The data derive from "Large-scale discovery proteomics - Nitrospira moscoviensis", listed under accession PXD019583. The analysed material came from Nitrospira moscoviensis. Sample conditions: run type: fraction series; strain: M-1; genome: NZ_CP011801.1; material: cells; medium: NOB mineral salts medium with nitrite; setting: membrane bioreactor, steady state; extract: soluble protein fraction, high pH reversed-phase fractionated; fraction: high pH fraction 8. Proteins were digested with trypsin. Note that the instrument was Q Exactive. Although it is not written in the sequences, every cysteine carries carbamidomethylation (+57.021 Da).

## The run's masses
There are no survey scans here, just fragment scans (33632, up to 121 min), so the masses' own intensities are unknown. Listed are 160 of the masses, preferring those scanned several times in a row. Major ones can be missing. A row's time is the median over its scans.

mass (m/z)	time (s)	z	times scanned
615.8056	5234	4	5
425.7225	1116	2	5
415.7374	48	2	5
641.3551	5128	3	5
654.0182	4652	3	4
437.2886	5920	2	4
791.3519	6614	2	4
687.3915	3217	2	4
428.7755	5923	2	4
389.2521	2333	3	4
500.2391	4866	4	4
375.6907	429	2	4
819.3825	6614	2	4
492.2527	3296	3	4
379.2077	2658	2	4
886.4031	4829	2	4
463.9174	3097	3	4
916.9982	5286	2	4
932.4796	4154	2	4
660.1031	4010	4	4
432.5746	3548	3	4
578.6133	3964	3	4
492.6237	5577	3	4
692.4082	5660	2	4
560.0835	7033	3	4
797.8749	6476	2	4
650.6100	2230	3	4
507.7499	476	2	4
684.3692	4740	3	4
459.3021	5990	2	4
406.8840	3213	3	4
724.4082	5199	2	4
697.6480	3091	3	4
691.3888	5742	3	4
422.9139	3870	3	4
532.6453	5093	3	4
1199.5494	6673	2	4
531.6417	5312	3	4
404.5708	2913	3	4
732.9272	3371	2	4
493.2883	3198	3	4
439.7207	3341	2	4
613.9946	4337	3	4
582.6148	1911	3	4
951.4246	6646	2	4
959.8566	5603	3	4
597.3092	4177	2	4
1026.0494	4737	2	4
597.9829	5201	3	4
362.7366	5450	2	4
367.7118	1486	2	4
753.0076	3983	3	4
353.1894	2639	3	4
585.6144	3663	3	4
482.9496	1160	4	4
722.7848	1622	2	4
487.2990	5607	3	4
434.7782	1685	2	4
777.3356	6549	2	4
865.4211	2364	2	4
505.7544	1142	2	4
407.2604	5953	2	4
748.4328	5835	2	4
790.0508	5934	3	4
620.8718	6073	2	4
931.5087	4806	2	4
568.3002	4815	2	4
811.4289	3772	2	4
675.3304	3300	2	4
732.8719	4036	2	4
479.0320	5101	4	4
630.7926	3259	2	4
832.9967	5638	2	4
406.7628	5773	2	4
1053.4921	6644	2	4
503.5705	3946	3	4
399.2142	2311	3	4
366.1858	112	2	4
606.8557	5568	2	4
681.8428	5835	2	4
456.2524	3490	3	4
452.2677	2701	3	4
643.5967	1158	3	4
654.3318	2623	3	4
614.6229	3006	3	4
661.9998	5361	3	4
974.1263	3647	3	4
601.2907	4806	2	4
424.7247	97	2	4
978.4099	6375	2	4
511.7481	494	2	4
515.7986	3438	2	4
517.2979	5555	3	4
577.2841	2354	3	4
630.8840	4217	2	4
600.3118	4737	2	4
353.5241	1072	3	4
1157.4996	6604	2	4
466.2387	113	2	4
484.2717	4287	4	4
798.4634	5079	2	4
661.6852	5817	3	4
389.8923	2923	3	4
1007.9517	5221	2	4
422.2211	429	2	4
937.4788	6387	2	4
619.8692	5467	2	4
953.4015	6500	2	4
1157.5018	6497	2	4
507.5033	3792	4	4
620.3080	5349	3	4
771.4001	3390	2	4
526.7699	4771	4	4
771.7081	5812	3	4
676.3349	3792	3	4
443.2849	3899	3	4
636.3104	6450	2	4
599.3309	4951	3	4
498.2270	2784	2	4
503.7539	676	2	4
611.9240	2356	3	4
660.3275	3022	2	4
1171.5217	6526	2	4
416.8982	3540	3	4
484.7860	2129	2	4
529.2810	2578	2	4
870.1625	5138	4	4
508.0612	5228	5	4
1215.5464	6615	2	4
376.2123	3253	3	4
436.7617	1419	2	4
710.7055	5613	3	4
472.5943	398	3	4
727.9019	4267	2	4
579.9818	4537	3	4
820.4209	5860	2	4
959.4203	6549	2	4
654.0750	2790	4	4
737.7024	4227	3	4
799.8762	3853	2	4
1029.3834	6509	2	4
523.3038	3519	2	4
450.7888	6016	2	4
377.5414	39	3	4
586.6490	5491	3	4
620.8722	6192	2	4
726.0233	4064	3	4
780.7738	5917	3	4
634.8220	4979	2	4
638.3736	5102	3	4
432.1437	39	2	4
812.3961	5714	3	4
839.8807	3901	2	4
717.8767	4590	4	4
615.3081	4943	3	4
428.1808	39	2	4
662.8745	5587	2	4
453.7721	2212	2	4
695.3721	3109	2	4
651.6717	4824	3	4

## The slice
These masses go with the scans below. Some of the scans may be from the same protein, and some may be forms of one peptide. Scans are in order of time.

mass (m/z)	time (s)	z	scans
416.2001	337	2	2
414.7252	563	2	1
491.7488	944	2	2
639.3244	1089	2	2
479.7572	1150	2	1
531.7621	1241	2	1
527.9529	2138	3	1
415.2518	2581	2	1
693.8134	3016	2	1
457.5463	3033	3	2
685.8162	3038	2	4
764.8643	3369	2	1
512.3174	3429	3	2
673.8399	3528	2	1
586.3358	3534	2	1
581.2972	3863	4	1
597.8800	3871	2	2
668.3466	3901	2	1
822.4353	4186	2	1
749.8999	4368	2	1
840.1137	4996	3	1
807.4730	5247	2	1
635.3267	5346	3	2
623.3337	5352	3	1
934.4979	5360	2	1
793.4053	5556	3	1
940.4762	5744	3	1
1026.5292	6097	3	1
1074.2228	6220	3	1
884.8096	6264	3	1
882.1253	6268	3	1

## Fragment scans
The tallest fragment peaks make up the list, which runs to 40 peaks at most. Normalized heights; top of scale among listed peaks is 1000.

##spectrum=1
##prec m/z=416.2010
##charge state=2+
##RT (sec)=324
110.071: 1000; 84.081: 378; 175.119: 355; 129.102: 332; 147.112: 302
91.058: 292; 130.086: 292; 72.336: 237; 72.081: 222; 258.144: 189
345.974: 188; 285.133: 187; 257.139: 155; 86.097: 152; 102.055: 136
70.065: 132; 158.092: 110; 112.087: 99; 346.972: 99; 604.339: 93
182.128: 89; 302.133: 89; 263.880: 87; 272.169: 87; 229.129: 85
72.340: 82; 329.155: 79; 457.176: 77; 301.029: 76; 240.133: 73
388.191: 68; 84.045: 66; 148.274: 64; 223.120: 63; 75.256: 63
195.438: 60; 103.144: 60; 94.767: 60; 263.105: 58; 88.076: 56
Peak assignments: immonium H at 110.071; immonium K-NH3 at 84.081; y1-H2O at 129.102; y1 at 147.112; y1-NH3 at 130.086; immonium V at 72.081; y2-H2O at 258.144; b2 at 285.133; a2 at 257.139; immonium E at 102.055; b4 at 457.176; immonium E-H2O at 84.045
Match: HFDGVEK
Assignment confidence: about even

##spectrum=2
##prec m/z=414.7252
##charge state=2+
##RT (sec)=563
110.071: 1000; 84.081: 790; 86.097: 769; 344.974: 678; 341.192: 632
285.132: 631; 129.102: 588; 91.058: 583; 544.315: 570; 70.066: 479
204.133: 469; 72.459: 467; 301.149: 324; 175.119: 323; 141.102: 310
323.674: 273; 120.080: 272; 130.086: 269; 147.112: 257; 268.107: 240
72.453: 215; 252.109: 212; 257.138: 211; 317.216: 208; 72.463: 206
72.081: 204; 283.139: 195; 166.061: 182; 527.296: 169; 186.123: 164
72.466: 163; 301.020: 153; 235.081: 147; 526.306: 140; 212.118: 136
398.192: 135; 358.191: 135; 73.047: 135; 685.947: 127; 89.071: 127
Peak assignments: immonium H at 110.071; immonium L/I at 86.097; y6(2+) at 341.192; b2 at 285.132; y5 at 544.315; y1 at 175.119; immonium F at 120.080; a2 at 257.138; y5-NH3 at 527.296
Match: FHQLAGR
Assignment confidence: highly likely

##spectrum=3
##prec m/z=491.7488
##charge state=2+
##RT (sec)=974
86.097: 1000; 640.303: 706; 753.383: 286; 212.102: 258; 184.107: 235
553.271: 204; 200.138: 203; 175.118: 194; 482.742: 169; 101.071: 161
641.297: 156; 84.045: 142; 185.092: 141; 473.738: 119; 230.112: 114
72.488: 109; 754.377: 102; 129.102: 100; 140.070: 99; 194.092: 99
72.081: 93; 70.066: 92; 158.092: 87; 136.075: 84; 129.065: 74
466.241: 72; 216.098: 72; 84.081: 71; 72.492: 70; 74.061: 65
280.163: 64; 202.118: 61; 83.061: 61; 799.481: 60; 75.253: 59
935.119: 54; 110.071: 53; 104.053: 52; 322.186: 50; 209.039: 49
Peak assignments: immonium L/I at 86.097; y5 at 640.303; y6 at 753.383; b2-H2O at 212.102; y4 at 553.271; y1 at 175.118; precursor-H2O(2+) at 482.742; a1 at 101.071; immonium Q-NH3 at 84.045; b2 at 230.112; y1-NH3 at 158.092; immonium Y at 136.075; y3 at 466.241; int(SQ) at 216.098; immonium T at 74.061; a2 at 202.118
Match: QTISSQYR
Assignment confidence: almost certain

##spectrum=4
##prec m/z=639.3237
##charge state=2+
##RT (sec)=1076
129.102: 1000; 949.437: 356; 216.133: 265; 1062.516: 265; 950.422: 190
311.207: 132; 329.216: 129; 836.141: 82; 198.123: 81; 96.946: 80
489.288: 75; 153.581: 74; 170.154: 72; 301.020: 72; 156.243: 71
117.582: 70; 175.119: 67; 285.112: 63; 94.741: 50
Peak assignments: y1-H2O at 129.102; y7 at 949.437; b2 at 216.133; y8 at 1062.516; b3-H2O at 311.207; b3 at 329.216; b2-H2O at 198.123; y3 at 489.288
Match: SKLSEEDRWK
Assignment confidence: highly likely

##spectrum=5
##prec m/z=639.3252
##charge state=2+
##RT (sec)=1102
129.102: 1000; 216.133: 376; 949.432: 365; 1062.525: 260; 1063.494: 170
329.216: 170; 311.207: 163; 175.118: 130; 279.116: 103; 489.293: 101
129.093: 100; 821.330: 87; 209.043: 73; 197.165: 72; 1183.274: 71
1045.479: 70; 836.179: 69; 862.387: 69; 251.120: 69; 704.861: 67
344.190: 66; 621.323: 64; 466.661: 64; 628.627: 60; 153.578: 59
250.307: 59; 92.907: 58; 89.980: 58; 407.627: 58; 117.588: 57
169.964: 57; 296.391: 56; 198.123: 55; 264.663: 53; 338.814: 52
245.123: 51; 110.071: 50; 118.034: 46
Same precursor as scan 4 and at about the same time. The peaks in common include that scan's b2, b3, y3, y7 and y8.
Peak assignments: y1-H2O at 129.102; b2 at 216.133; y7 at 949.432; y8 at 1062.525; b3 at 329.216; b3-H2O at 311.207; y3 at 489.293; b2-H2O at 198.123
Match: SKLSEEDRWK
Assignment confidence: highly likely

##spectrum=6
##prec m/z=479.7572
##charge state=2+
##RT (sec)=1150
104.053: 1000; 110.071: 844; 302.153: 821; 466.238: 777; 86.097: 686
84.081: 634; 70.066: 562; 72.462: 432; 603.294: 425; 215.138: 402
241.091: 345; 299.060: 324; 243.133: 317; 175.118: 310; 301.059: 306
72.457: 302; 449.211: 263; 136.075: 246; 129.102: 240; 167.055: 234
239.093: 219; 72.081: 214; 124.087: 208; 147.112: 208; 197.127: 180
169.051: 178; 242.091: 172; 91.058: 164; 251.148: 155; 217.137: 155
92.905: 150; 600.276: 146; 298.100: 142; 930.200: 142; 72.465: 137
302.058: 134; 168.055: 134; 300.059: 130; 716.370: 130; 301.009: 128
Peak assignments: immonium H at 110.071; y5(2+) at 302.153; y4 at 466.238; immonium L/I at 86.097; y5 at 603.294; a2 at 215.138; b2 at 243.133; y1 at 175.118; y4-NH3 at 449.211; immonium Y at 136.075; int(IH) at 251.148; y6 at 716.370
Match: ELIHGAYR
Assignment confidence: almost certain

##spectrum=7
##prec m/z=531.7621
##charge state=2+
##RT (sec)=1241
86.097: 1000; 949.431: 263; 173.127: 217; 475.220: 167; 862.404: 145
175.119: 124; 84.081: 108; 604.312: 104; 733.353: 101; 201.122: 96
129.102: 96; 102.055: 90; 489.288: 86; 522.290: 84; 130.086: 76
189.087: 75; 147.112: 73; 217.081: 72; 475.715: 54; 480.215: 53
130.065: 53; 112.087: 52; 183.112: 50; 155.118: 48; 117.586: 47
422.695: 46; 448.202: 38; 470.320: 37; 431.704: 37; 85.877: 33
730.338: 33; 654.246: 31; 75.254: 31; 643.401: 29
Peak assignments: immonium L/I at 86.097; y7 at 949.431; a2 at 173.127; y7(2+) at 475.220; y6 at 862.404; immonium K-NH3 at 84.081; y4 at 604.312; y5 at 733.353; b2 at 201.122; y1-H2O at 129.102; immonium E at 102.055; y3 at 489.288; y1-NH3 at 130.086; int(SE-CO) at 189.087; y1 at 147.112; int(SE) at 217.081; immonium R-NH3 at 112.087; b2-H2O at 183.112; y6-H2O(2+) at 422.695; y6(2+) at 431.704; b6 at 730.338
Match: LSEEDRWK
Assignment confidence: almost certain

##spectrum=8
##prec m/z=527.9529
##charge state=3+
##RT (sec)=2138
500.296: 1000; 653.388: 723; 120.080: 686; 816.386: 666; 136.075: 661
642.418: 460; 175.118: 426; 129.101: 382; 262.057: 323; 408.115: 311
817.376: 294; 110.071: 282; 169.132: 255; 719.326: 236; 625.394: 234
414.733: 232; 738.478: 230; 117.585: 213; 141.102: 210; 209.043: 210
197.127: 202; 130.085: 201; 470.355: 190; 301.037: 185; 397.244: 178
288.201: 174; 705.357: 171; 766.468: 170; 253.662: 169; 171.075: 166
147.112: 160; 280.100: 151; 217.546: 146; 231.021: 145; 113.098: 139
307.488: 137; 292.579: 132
Peak assignments: b5 at 653.388; immonium F at 120.080; y7 at 816.386; y1 at 175.118; immonium H at 110.071; y6 at 719.326; a5 at 625.394; a6 at 738.478; b6 at 766.468; b4(2+) at 253.662
Match: RHVLFIPANETER
Assignment confidence: highly likely

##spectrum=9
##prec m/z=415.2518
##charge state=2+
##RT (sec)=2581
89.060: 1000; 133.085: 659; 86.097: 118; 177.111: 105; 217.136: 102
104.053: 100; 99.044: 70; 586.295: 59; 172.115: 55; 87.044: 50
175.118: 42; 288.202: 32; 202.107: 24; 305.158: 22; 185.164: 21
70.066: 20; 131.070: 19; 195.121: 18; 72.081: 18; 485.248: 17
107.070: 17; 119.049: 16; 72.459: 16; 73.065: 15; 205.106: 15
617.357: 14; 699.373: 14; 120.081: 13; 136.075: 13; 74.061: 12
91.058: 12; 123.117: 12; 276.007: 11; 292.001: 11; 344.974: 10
Peak assignments: immonium L/I at 86.097; y1 at 175.118; a2 at 185.164; immonium V at 72.081; y6 at 617.357
Match: LVSAARGR
Assignment confidence: highly likely

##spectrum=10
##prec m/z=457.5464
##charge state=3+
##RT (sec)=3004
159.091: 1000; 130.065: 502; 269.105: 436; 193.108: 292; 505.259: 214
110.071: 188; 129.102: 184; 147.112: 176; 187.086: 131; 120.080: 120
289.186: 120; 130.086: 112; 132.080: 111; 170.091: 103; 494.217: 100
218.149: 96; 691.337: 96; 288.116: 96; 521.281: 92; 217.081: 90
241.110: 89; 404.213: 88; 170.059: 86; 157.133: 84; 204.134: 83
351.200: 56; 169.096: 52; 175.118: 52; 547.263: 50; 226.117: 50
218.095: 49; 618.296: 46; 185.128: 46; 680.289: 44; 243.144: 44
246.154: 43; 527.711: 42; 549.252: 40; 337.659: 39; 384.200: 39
Peak assignments: immonium W at 159.091; b2 at 269.105; y5 at 505.259; immonium H at 110.071; y1-H2O at 129.102; y1 at 147.112; y3 at 289.186; y1-NH3 at 130.086; b5 at 494.217; y2 at 218.149; y6 at 691.337; int(TDA) at 288.116; int(TD) at 217.081; a2 at 241.110; y4 at 404.213; int(PA) at 169.096; int(PAG) at 226.117; b6 at 680.289; y6-NH3(2+) at 337.659
Match: HMPAGWWTDAAK
Assignment confidence: almost certain

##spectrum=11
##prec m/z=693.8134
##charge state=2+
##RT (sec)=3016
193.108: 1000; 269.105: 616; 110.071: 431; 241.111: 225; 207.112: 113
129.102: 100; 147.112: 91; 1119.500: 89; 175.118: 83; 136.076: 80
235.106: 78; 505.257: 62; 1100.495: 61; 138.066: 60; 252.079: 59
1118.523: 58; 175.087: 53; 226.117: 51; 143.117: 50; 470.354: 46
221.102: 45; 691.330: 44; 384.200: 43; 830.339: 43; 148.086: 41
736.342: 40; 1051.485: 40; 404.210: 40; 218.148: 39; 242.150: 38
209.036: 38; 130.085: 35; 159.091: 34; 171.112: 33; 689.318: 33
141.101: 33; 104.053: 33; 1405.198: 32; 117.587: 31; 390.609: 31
Relative to scan 10, the neutral mass is about 15.99 Da heavier. Shared peaks include that scan's b2, y1, y2, y4, y5 and y6.
Peak assignments: b2 at 269.105; immonium H at 110.071; a2 at 241.111; y1-H2O at 129.102; y1 at 147.112; y5 at 505.257; y10-H2O at 1100.495; y10 at 1118.523; int(PAG) at 226.117; y6 at 691.330; y4 at 404.210; y2 at 218.148; y1-NH3 at 130.085; immonium W at 159.091; immonium M at 104.053
Match: HMPAGW[Oxidation]WTDAAK
Assignment confidence: about even
Not ruled out: HMPAGWW[Oxidation]TDAAK (less likely); HMP[Oxidation]AGWWTDAAK (less likely)
Localization is not certain.

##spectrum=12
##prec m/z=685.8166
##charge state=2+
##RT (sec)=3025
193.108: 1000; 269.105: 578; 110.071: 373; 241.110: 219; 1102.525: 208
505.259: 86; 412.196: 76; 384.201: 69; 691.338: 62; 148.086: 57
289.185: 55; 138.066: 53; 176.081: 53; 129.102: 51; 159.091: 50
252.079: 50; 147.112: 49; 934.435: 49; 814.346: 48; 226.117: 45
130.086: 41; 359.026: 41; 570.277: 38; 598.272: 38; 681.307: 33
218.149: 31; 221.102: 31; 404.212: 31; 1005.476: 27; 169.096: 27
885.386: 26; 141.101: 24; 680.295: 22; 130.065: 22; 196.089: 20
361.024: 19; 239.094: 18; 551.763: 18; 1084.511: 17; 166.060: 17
The same neutral mass as scan 10, in a different charge state and at about the same time. Shared peaks include scan 10's b2, b6, y1, y2, y3, y4, y5 and y6.
Peak assignments: b2 at 269.105; immonium H at 110.071; a2 at 241.110; y10 at 1102.525; y5 at 505.259; int(PAGW) at 412.196; y6 at 691.338; y3 at 289.185; y1-H2O at 129.102; immonium W at 159.091; y1 at 147.112; y8 at 934.435; int(PAG) at 226.117; y1-NH3 at 130.086; int(PAGWW) at 598.272; y2 at 218.149; y4 at 404.212; y9 at 1005.476; int(PA) at 169.096; int(PA-CO) at 141.101; b6 at 680.295; y10(2+) at 551.763; y10-H2O at 1084.511
Match: HMPAGWWTDAAK
Assignment confidence: almost certain

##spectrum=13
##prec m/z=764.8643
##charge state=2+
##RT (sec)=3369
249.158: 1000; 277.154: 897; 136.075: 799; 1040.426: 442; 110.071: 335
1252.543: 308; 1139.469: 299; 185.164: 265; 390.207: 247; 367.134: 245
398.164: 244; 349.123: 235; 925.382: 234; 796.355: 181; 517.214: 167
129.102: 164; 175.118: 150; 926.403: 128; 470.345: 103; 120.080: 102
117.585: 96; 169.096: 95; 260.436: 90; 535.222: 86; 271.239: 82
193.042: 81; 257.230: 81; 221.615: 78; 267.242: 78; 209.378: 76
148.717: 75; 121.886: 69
Peak assignments: a2 at 249.158; b2 at 277.154; immonium Y at 136.075; y8 at 1040.426; y3 at 390.207; y6 at 796.355; y1 at 175.118
Match: YILVDEYQDTNR
Assignment confidence: highly likely

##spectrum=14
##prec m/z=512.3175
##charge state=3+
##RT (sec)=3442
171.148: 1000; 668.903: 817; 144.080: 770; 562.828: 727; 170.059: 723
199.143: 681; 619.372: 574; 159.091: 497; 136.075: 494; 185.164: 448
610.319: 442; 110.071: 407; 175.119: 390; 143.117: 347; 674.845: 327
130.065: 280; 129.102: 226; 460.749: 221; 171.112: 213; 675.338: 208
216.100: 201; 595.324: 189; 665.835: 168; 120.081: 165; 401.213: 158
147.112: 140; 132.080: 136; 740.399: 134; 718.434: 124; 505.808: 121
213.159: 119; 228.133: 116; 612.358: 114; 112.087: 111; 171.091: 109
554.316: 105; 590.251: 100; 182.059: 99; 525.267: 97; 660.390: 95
Peak assignments: a2 at 171.148; y12(2+) at 668.903; y10(2+) at 562.828; b2 at 199.143; y11(2+) at 619.372; y1 at 175.119; y5-NH3 at 595.324; y13(2+) at 718.434; y9(2+) at 505.808; y5 at 612.358; immonium R-NH3 at 112.087; y10-NH3(2+) at 554.316; y12-NH3(2+) at 660.390
Match: VVVINTALLPRPSR
Assignment confidence: almost certain

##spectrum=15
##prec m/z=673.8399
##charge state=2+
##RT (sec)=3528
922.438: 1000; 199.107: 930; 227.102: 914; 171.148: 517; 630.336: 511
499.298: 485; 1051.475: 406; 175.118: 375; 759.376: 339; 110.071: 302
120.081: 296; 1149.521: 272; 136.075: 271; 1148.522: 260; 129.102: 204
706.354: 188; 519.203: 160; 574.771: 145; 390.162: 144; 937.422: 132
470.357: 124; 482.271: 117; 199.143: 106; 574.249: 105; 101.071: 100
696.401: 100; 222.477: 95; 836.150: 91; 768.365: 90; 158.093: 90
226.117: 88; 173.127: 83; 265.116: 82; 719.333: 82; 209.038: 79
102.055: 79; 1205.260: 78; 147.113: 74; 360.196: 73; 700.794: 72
Peak assignments: y7 at 922.438; int(PE-CO) at 199.107; int(PE) at 227.102; a2 at 171.148; y5 at 630.336; y4 at 499.298; y8 at 1051.475; y1 at 175.118; y6 at 759.376; y9+i at 1149.521; immonium Y at 136.075; y9 at 1148.522; int(PEYE) at 519.203; y9(2+) at 574.771; int(PEY) at 390.162; y4-NH3 at 482.271; b2 at 199.143; y1-NH3 at 158.093; immonium E at 102.055
Match: VVPEYEMPNLR
Assignment confidence: almost certain

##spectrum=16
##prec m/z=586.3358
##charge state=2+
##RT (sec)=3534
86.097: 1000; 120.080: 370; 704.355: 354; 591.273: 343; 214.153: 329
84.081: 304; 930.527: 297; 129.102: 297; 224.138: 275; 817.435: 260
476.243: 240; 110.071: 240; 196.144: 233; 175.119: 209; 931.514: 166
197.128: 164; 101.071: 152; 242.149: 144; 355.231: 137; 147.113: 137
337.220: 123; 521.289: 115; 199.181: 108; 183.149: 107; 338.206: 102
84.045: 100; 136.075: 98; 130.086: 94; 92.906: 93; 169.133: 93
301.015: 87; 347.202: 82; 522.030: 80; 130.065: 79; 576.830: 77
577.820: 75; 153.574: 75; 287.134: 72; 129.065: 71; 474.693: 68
Peak assignments: immonium L/I at 86.097; y6 at 704.355; y5 at 591.273; a2 at 214.153; y8 at 930.527; b2-H2O at 224.138; y7 at 817.435; y4 at 476.243; y1 at 175.119; a1 at 101.071; b2 at 242.149; b3 at 355.231; b3-H2O at 337.220; b3-NH3 at 338.206; immonium E-H2O at 84.045; y3 at 347.202; precursor-NH3(2+) at 577.820; y5-H2O(2+) at 287.134
Match: QLLLLDETAR
Assignment confidence: almost certain

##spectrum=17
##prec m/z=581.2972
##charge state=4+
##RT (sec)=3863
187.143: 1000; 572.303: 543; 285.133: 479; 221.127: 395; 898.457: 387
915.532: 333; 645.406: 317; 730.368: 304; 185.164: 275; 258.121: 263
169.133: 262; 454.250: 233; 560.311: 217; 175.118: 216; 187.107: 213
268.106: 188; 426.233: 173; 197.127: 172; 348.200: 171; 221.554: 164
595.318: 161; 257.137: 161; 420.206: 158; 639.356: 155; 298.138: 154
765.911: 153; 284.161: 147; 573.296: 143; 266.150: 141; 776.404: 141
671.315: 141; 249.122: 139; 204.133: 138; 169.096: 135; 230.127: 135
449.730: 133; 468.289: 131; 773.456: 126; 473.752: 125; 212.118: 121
Peak assignments: y6 at 572.303; y10 at 898.457; y8 at 730.368; b2 at 258.121; y2-NH3 at 187.107; int(PVSAA) at 426.233; int(PAE) at 298.138; int(PVS) at 284.161; int(PVS-H2O) at 266.150; b7 at 671.315; y2 at 204.133; a2 at 230.127; y10(2+) at 449.730
Match: AWVDAGAVSAAPVSAAPASAPAEAGK
Assignment confidence: about even

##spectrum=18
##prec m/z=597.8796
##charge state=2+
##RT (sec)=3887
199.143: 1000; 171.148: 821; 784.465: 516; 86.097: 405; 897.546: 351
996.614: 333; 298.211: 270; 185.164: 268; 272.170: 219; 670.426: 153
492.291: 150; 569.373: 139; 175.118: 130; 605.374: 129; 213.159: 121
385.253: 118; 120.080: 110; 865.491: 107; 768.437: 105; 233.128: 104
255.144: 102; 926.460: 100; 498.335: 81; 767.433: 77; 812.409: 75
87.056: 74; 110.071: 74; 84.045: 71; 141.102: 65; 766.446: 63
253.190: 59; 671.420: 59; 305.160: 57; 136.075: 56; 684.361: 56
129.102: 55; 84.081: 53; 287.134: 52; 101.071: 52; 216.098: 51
Relative to scan 14, the neutral mass is about 340.19 Da lighter. Recurring here: scan 14's b2 and y1. Moved by the same mass: scan 14's y5 to 272.170 (y2 here).
Peak assignments: b2 at 199.143; a2 at 171.148; y7 at 784.465; immonium L/I at 86.097; y8 at 897.546; y9 at 996.614; b3 at 298.211; int(VI-CO) at 185.164; y2 at 272.170; y6 at 670.426; y5 at 569.373; y1 at 175.118; int(VI) at 213.159; y3 at 385.253; y2-NH3 at 255.144; y4 at 498.335; y7-NH3 at 767.433; immonium N at 87.056; y7-H2O at 766.446; int(NTA) at 287.134; int(NT) at 216.098
Match: VVVINTALLPR
Assignment confidence: almost certain

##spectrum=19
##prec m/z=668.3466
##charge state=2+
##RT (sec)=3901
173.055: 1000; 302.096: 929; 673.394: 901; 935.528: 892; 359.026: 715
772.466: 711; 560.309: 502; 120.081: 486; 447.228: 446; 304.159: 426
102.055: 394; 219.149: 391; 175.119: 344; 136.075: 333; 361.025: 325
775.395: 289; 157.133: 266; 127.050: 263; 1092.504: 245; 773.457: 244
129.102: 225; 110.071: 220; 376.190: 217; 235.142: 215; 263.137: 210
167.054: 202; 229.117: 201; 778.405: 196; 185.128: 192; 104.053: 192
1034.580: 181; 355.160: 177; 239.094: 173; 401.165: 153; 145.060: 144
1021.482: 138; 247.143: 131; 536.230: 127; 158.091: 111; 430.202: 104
Peak assignments: b2 at 173.055; b3 at 302.096; y6 at 673.394; y8 at 935.528; y7 at 772.466; y5 at 560.309; y4 at 447.228; immonium E at 102.055; y1 at 175.119; immonium Y at 136.075; int(LA-CO) at 157.133; y3 at 376.190; int(VY-CO) at 235.142; int(VY) at 263.137; int(EV) at 229.117; int(LA) at 185.128; y9 at 1034.580; b4 at 401.165; a2 at 145.060; y1-NH3 at 158.091; y4-NH3 at 430.202
Match: GDEVYVILANSR
Assignment confidence: almost certain

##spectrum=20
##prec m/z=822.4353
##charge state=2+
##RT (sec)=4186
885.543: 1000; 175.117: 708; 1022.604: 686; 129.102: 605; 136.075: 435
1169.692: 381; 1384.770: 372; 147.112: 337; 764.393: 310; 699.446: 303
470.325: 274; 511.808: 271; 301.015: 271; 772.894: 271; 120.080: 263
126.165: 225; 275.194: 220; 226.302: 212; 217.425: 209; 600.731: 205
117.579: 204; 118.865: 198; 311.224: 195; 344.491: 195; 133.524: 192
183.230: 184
Peak assignments: y8 at 885.543; y1 at 175.117; y9 at 1022.604; y10 at 1169.692; y13 at 1384.770; y14-NH3(2+) at 764.393; y6 at 699.446; y9(2+) at 511.808; y14(2+) at 772.894; immonium F at 120.080
Match: VCGGTFHSVANLLLR
Assignment confidence: almost certain

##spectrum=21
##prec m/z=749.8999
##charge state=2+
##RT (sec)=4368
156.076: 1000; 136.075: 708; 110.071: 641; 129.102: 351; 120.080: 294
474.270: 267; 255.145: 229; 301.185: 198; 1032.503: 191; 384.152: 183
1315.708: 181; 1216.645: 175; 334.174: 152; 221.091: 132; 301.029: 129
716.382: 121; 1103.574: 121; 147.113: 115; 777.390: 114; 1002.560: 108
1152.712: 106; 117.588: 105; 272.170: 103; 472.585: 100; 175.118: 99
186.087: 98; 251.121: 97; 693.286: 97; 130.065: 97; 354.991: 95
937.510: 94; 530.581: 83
Peak assignments: immonium Y at 136.075; y1-H2O at 129.102; y4 at 474.270; b3 at 384.152; int(GYL) at 334.174; b2 at 221.091; y1 at 147.113; y9 at 1002.560
Match: YGYLLLSSQPMVK
Assignment confidence: highly likely

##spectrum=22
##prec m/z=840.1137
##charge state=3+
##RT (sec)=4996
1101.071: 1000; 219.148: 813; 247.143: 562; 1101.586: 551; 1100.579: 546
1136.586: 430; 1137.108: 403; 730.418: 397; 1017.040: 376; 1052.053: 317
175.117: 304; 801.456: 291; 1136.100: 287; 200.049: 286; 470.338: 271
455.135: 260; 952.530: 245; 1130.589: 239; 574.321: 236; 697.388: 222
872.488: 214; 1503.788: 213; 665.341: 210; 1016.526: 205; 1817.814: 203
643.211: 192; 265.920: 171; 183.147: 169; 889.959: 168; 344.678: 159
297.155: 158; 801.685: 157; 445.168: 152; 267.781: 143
Peak assignments: y22(2+)+i at 1101.071; a2 at 219.148; b2 at 247.143; y22(2+) at 1100.579; y7 at 730.418; y21(2+) at 1052.053; y1 at 175.117; y8 at 801.456; y23(2+) at 1136.100; y5 at 574.321; y9 at 872.488; y15 at 1503.788; y20(2+) at 1016.526; int(APAG) at 297.155
Match: FVAPAGAMLRPNVSAYAAGVLASQR selected as M+1
Assignment confidence: highly likely

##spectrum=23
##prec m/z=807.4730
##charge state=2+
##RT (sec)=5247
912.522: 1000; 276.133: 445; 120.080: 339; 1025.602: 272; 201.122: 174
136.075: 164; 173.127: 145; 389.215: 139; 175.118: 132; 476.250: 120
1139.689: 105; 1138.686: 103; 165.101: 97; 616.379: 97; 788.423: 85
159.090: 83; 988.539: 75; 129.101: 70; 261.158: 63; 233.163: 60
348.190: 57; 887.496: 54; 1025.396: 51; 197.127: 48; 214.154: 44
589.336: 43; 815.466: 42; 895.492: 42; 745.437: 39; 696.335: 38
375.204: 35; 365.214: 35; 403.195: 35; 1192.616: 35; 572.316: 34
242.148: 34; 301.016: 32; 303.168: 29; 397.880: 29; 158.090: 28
Peak assignments: y9 at 912.522; int(FQ) at 276.133; immonium F at 120.080; y10 at 1025.602; b2 at 201.122; a2 at 173.127; int(FQI) at 389.215; y1 at 175.118; b4 at 476.250; y11+i at 1139.689; y11 at 1138.686; b3 at 348.190; int(QI-CO) at 214.154; b5 at 589.336; y8 at 815.466; y9-NH3 at 895.492; int(QI) at 242.148; y1-NH3 at 158.090
Match: TVFQIIPAGSILQAR
Assignment confidence: almost certain
Likely also present: FLYGFTVGDGTVAIR [z=2] - b2 at 261.158; y6 at 616.379; y8 at 788.423; y9 at 887.496; y10 at 988.539

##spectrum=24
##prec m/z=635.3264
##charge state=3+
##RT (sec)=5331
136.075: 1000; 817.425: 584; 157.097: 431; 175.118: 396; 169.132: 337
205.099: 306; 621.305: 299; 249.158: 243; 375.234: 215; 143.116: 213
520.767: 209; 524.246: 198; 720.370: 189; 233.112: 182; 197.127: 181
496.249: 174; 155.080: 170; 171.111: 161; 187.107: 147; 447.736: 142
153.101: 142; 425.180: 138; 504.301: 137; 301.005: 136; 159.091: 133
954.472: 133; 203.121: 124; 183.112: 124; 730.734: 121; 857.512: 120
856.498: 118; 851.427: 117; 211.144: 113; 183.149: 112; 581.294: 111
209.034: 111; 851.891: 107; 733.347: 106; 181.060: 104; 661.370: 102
Peak assignments: none made
Match: none found

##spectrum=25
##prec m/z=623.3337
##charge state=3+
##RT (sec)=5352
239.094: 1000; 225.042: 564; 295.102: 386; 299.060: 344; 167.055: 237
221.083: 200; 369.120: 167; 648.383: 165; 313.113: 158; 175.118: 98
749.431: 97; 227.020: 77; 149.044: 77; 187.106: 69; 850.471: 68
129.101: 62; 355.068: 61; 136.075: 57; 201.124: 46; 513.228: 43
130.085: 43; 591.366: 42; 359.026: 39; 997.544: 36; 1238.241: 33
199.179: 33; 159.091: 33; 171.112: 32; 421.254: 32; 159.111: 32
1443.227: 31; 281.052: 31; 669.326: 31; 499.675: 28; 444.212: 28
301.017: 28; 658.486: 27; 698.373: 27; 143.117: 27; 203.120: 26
Peak assignments: y6 at 648.383; y1 at 175.118; y7 at 749.431; b2 at 187.106; y8 at 850.471; b5-H2O at 513.228; y5 at 591.366; y9 at 997.544; y3 at 421.254; a2 at 159.111; b7-H2O at 669.326
Match: VSDQTVGLAFTTGGIFVR
Assignment confidence: highly likely

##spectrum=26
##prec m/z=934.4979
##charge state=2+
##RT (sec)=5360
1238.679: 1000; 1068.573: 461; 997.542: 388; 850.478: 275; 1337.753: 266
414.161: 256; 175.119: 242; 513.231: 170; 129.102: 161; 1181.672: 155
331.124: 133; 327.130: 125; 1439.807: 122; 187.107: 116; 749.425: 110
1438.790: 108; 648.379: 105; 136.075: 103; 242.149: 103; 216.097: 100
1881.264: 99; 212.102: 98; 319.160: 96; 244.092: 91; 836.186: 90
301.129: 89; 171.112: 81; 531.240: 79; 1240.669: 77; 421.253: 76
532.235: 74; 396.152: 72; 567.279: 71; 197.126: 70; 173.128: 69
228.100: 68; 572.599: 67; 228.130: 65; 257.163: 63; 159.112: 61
The same neutral mass as scan 25, at another charge and at about the same time. Recurring here: that scan's b2, y1, y3, y6, y7, y8 and y9.
Peak assignments: y12 at 1238.679; y10 at 1068.573; y9 at 997.542; y8 at 850.478; y13 at 1337.753; y1 at 175.119; b5-H2O at 513.231; y11 at 1181.672; int(SDQ) at 331.124; b2 at 187.107; y7 at 749.425; y14 at 1438.790; y6 at 648.379; int(GLA) at 242.149; int(TGG) at 216.097; int(DQ) at 244.092; int(GL) at 171.112; b5 at 531.240; y3 at 421.253; y2-NH3 at 257.163; a2 at 159.112
Match: VSDQTVGLAFTTGGIFVR
Assignment confidence: almost certain

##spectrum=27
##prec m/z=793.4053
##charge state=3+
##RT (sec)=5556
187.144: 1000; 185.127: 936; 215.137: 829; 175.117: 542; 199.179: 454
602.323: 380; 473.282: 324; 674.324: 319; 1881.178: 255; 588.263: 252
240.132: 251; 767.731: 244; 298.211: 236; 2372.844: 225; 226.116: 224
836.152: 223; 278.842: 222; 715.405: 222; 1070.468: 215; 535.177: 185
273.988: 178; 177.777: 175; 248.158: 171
Peak assignments: a2 at 187.144; b2 at 215.137; y1 at 175.117; y6 at 602.323; y5 at 473.282; b11(2+) at 674.324; y7 at 715.405
Match: TLVWWGHHVACAMLLEGAGLR selected as M+1
Assignment confidence: highly likely

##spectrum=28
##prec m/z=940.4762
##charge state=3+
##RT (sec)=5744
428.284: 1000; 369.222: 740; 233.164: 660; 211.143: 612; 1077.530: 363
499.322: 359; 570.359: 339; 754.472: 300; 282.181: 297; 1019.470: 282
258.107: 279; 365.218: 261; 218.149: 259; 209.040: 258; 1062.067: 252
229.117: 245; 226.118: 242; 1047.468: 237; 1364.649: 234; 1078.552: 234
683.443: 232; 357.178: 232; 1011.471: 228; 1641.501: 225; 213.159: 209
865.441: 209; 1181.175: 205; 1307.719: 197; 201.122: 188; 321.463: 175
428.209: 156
Peak assignments: y4 at 428.284; a2 at 233.164; y5 at 499.322; y6 at 570.359; y8 at 754.472; int(API) at 282.181; b9 at 1019.470; int(GEA) at 258.107; y2 at 218.149; y7 at 683.443; y2-NH3 at 201.122
Match: LFSGEAEERPAFTSEEVWALAAPIAK
Assignment confidence: highly likely

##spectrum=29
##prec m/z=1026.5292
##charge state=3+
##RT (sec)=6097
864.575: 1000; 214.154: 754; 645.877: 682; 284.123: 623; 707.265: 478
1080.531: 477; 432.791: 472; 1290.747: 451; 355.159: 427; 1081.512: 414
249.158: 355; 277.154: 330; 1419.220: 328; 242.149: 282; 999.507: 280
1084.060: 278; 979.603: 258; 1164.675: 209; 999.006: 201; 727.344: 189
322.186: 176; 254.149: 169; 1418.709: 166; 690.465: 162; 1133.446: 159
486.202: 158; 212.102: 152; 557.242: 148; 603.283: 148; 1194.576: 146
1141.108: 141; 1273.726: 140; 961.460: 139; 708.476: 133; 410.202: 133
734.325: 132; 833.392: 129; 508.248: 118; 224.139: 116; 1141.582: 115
Peak assignments: y7 at 864.575; a2 at 214.154; y11(2+) at 645.877; int(PAD) at 284.123; int(PAYEMD) at 707.265; y7(2+) at 432.791; y11 at 1290.747; int(PADA) at 355.159; y26(2+)+i at 1419.220; b2 at 242.149; y17(2+)+i at 999.507; y19(2+) at 1084.060; y8 at 979.603; y17(2+) at 999.006; b7 at 727.344; y26(2+) at 1418.709; int(PLLPLR) at 690.465; int(PADAM) at 486.202; y11-NH3 at 1273.726; b2-H2O at 224.139
Match: QIPADAMALGIPAYEMDPVDDPLLPLRR
Assignment confidence: highly likely

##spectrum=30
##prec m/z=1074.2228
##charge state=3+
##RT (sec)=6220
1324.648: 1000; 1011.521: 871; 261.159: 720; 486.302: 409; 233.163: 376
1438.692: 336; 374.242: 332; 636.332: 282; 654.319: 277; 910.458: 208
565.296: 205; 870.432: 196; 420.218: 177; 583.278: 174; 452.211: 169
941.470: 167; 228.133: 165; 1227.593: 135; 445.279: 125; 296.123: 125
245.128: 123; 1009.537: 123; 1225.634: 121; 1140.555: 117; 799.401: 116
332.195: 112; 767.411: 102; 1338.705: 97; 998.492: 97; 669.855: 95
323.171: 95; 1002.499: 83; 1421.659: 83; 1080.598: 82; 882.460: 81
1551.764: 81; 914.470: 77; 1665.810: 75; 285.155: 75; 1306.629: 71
Peak assignments: y12 at 1324.648; y9 at 1011.521; b2 at 261.159; a2 at 233.163; y13 at 1438.692; b3 at 374.242; int(PPQELA) at 636.332; y6 at 654.319; int(PPQEL) at 565.296; y4 at 420.218; y5 at 583.278; int(PPQE) at 452.211; int(LN) at 228.133; y11 at 1227.593; b4 at 445.279; int(PF) at 245.128; y10 at 1140.555; int(FIA) at 332.195; int(PPQ) at 323.171; y13-NH3 at 1421.659; b10 at 1080.598; y14 at 1551.764; y8 at 914.470; y15 at 1665.810; int(GLN) at 285.155; y12-H2O at 1306.629
Match: IFIAPPQELAYAAGLNLNPSEPFIAYGSTR
Assignment confidence: almost certain

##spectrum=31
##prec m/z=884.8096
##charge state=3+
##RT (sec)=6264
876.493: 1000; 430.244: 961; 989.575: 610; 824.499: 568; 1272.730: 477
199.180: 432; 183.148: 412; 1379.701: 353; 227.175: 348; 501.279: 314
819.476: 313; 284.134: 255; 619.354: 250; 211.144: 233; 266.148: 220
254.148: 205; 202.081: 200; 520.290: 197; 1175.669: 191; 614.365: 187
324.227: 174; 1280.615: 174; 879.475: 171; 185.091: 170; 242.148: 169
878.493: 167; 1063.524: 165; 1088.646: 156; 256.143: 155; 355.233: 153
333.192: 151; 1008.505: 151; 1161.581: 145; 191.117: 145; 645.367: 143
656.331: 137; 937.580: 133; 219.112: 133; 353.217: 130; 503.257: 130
Peak assignments: y8 at 876.493; y8-NH3(2+) at 430.244; y9 at 989.575; y12 at 1272.730; b14 at 1379.701; y7 at 819.476; y5 at 619.354; y4 at 520.290; y11 at 1175.669; b13 at 1280.615; b18-H2O(2+) at 879.475; int(PS) at 185.091; y10 at 1088.646; a2 at 191.117; b2 at 219.112; y4-NH3 at 503.257
Match: FAGPGSLGLHEVDVPSVIGSLVTLMR selected as M+1
Assignment confidence: highly likely

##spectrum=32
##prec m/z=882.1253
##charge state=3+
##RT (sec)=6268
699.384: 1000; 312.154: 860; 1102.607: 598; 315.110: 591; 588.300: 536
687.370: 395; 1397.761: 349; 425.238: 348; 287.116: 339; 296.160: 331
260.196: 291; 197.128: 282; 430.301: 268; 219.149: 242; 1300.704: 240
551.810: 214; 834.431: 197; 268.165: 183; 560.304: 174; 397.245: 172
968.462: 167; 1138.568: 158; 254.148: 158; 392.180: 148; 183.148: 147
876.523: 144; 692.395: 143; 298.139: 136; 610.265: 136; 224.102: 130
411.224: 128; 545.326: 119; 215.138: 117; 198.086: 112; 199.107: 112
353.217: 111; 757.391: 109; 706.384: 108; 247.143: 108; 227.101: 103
Peak assignments: y13(2+) at 699.384; int(PVD) at 312.154; y10 at 1102.607; int(PGC) at 315.110; int(PVDIY) at 588.300; int(PVDIYV) at 687.370; y13 at 1397.761; int(PVDI) at 425.238; int(PPT) at 296.160; y2 at 260.196; y4 at 430.301; a2 at 219.149; y12 at 1300.704; y10(2+) at 551.810; b7 at 834.431; int(VPG) at 254.148; int(DIY) at 392.180; y8 at 876.523; y6 at 692.395; int(PEA) at 298.139; int(PGCPPT) at 610.265; int(VPVD) at 411.224; y5 at 545.326; b2 at 247.143
Match: FVPVDIYVPGCPPTPEALFDGILK
Assignment confidence: highly likely

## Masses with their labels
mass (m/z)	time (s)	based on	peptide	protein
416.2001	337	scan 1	HFDGVEK (uncertain)	Uncharacterized protein (A0A0K2G839), if the peptide is right
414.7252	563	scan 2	FHQLAGR	Uncharacterized protein (A0A0K2G839)
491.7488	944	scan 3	QTISSQYR	DNA 3'-5' helicase (A0A0K2G9J8)
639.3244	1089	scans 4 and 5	SKLSEEDRWK	Putative Cytochrome c (A0A0K2G980)
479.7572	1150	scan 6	ELIHGAYR	Plasmid stabilization system (A0A0K2G9X1)
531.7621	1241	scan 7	LSEEDRWK	Putative Cytochrome c (A0A0K2G980)
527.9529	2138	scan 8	RHVLFIPANETER	Putative Glycosyl transferase, family 39 (A0A0K2GIN5)
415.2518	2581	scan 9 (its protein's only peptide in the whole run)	LVSAARGR	Glycosyl transferase, family 2 (A0A0K2GHR3) (rests on one peptide)
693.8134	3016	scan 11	HMPAGW[Oxidation]WTDAAK (site uncertain)	Putative Cytochrome c (A0A0K2G980)
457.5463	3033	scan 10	HMPAGWWTDAAK	Putative Cytochrome c (A0A0K2G980)
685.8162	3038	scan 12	HMPAGWWTDAAK	Putative Cytochrome c (A0A0K2G980)
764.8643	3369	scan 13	YILVDEYQDTNR	DNA 3'-5' helicase (A0A0K2G9J8)
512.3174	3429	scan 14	VVVINTALLPRPSR	Lipoprotein (A0A0K2GC55)
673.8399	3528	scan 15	VVPEYEMPNLR	Plasmid stabilization system (A0A0K2G9X1)
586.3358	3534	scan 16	QLLLLDETAR	DNA 3'-5' helicase (A0A0K2G9J8)
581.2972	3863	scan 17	AWVDAGAVSAAPVSAAPASAPAEAGK (uncertain)	Putative Cytochrome c (A0A0K2G980), if the peptide is right
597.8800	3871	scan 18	VVVINTALLPR	Lipoprotein (A0A0K2GC55)
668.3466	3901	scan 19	GDEVYVILANSR	Lipoprotein (A0A0K2GC55)
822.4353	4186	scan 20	VCGGTFHSVANLLLR	DNA 3'-5' helicase (A0A0K2G9J8)
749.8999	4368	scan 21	YGYLLLSSQPMVK	Putative Glycosyl transferase, family 39 (A0A0K2GIN5)
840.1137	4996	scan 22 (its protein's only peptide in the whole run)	FVAPAGAMLRPNVSAYAAGVLASQR selected as M+1	Putative Outer membrane protein TolC (A0A0K2GBF3) (rests on one peptide)
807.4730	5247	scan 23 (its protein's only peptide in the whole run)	TVFQIIPAGSILQAR	histidine kinase (A0A0K2GDR0) (rests on one peptide)
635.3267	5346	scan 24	unknown	-
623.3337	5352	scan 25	VSDQTVGLAFTTGGIFVR	Lipoprotein (A0A0K2GC55)
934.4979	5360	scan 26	VSDQTVGLAFTTGGIFVR	Lipoprotein (A0A0K2GC55)
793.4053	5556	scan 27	TLVWWGHHVACAMLLEGAGLR selected as M+1	Uncharacterized protein (A0A0K2G839)
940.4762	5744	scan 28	LFSGEAEERPAFTSEEVWALAAPIAK	Lipoprotein (A0A0K2GC55)
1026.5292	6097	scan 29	QIPADAMALGIPAYEMDPVDDPLLPLRR	Lipoprotein (A0A0K2GC55)
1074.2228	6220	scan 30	IFIAPPQELAYAAGLNLNPSEPFIAYGSTR	Putative Glycosyl transferase, family 39 (A0A0K2GIN5)
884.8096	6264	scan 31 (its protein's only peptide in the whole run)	FAGPGSLGLHEVDVPSVIGSLVTLMR selected as M+1	histidine kinase (A0A0K2GGQ3) (rests on one peptide)
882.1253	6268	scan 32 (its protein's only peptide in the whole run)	FVPVDIYVPGCPPTPEALFDGILK	nuoB (rests on one peptide)

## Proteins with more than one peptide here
- Scans 2 and 27: 2 peptides of Uncharacterized protein (NITMOv2_0583, A0A0K2G839). These scans cover residues 96-116 and 126-132 of its 208 residues. Scan 1 may belong here too.
- Scans 3, 13, 16 and 20: 4 peptides of DNA 3'-5' helicase (NITMOv2_1186, A0A0K2G9J8). These scans cover residues 104-118 and 224-253 of its 672 residues.
- Scans 4, 5, 7, 10, 11 and 12: 3 peptides of Putative Cytochrome c (NITMOv2_0731, A0A0K2G980). These scans cover residues 48-59 and 127-136 of its 182 residues. Scan 17 may belong here too.
- Scans 6 and 15: 2 peptides of Plasmid stabilization system (NITMOv2_1312, A0A0K2G9X1). These scans cover residues 52-70 of its 105 residues.
- Scans 8, 21 and 30: 3 peptides of Putative Glycosyl transferase, family 39 (NITMOv2_4436, A0A0K2GIN5). These scans cover residues 459-488, 497-509 and 546-558 of its 576 residues.
- Scans 14, 18, 19, 25, 26, 28 and 29: 6 peptides of Lipoprotein (NITMOv2_2118, A0A0K2GC55). These scans cover residues 83-108, 125-182 and 213-226 of its 228 residues.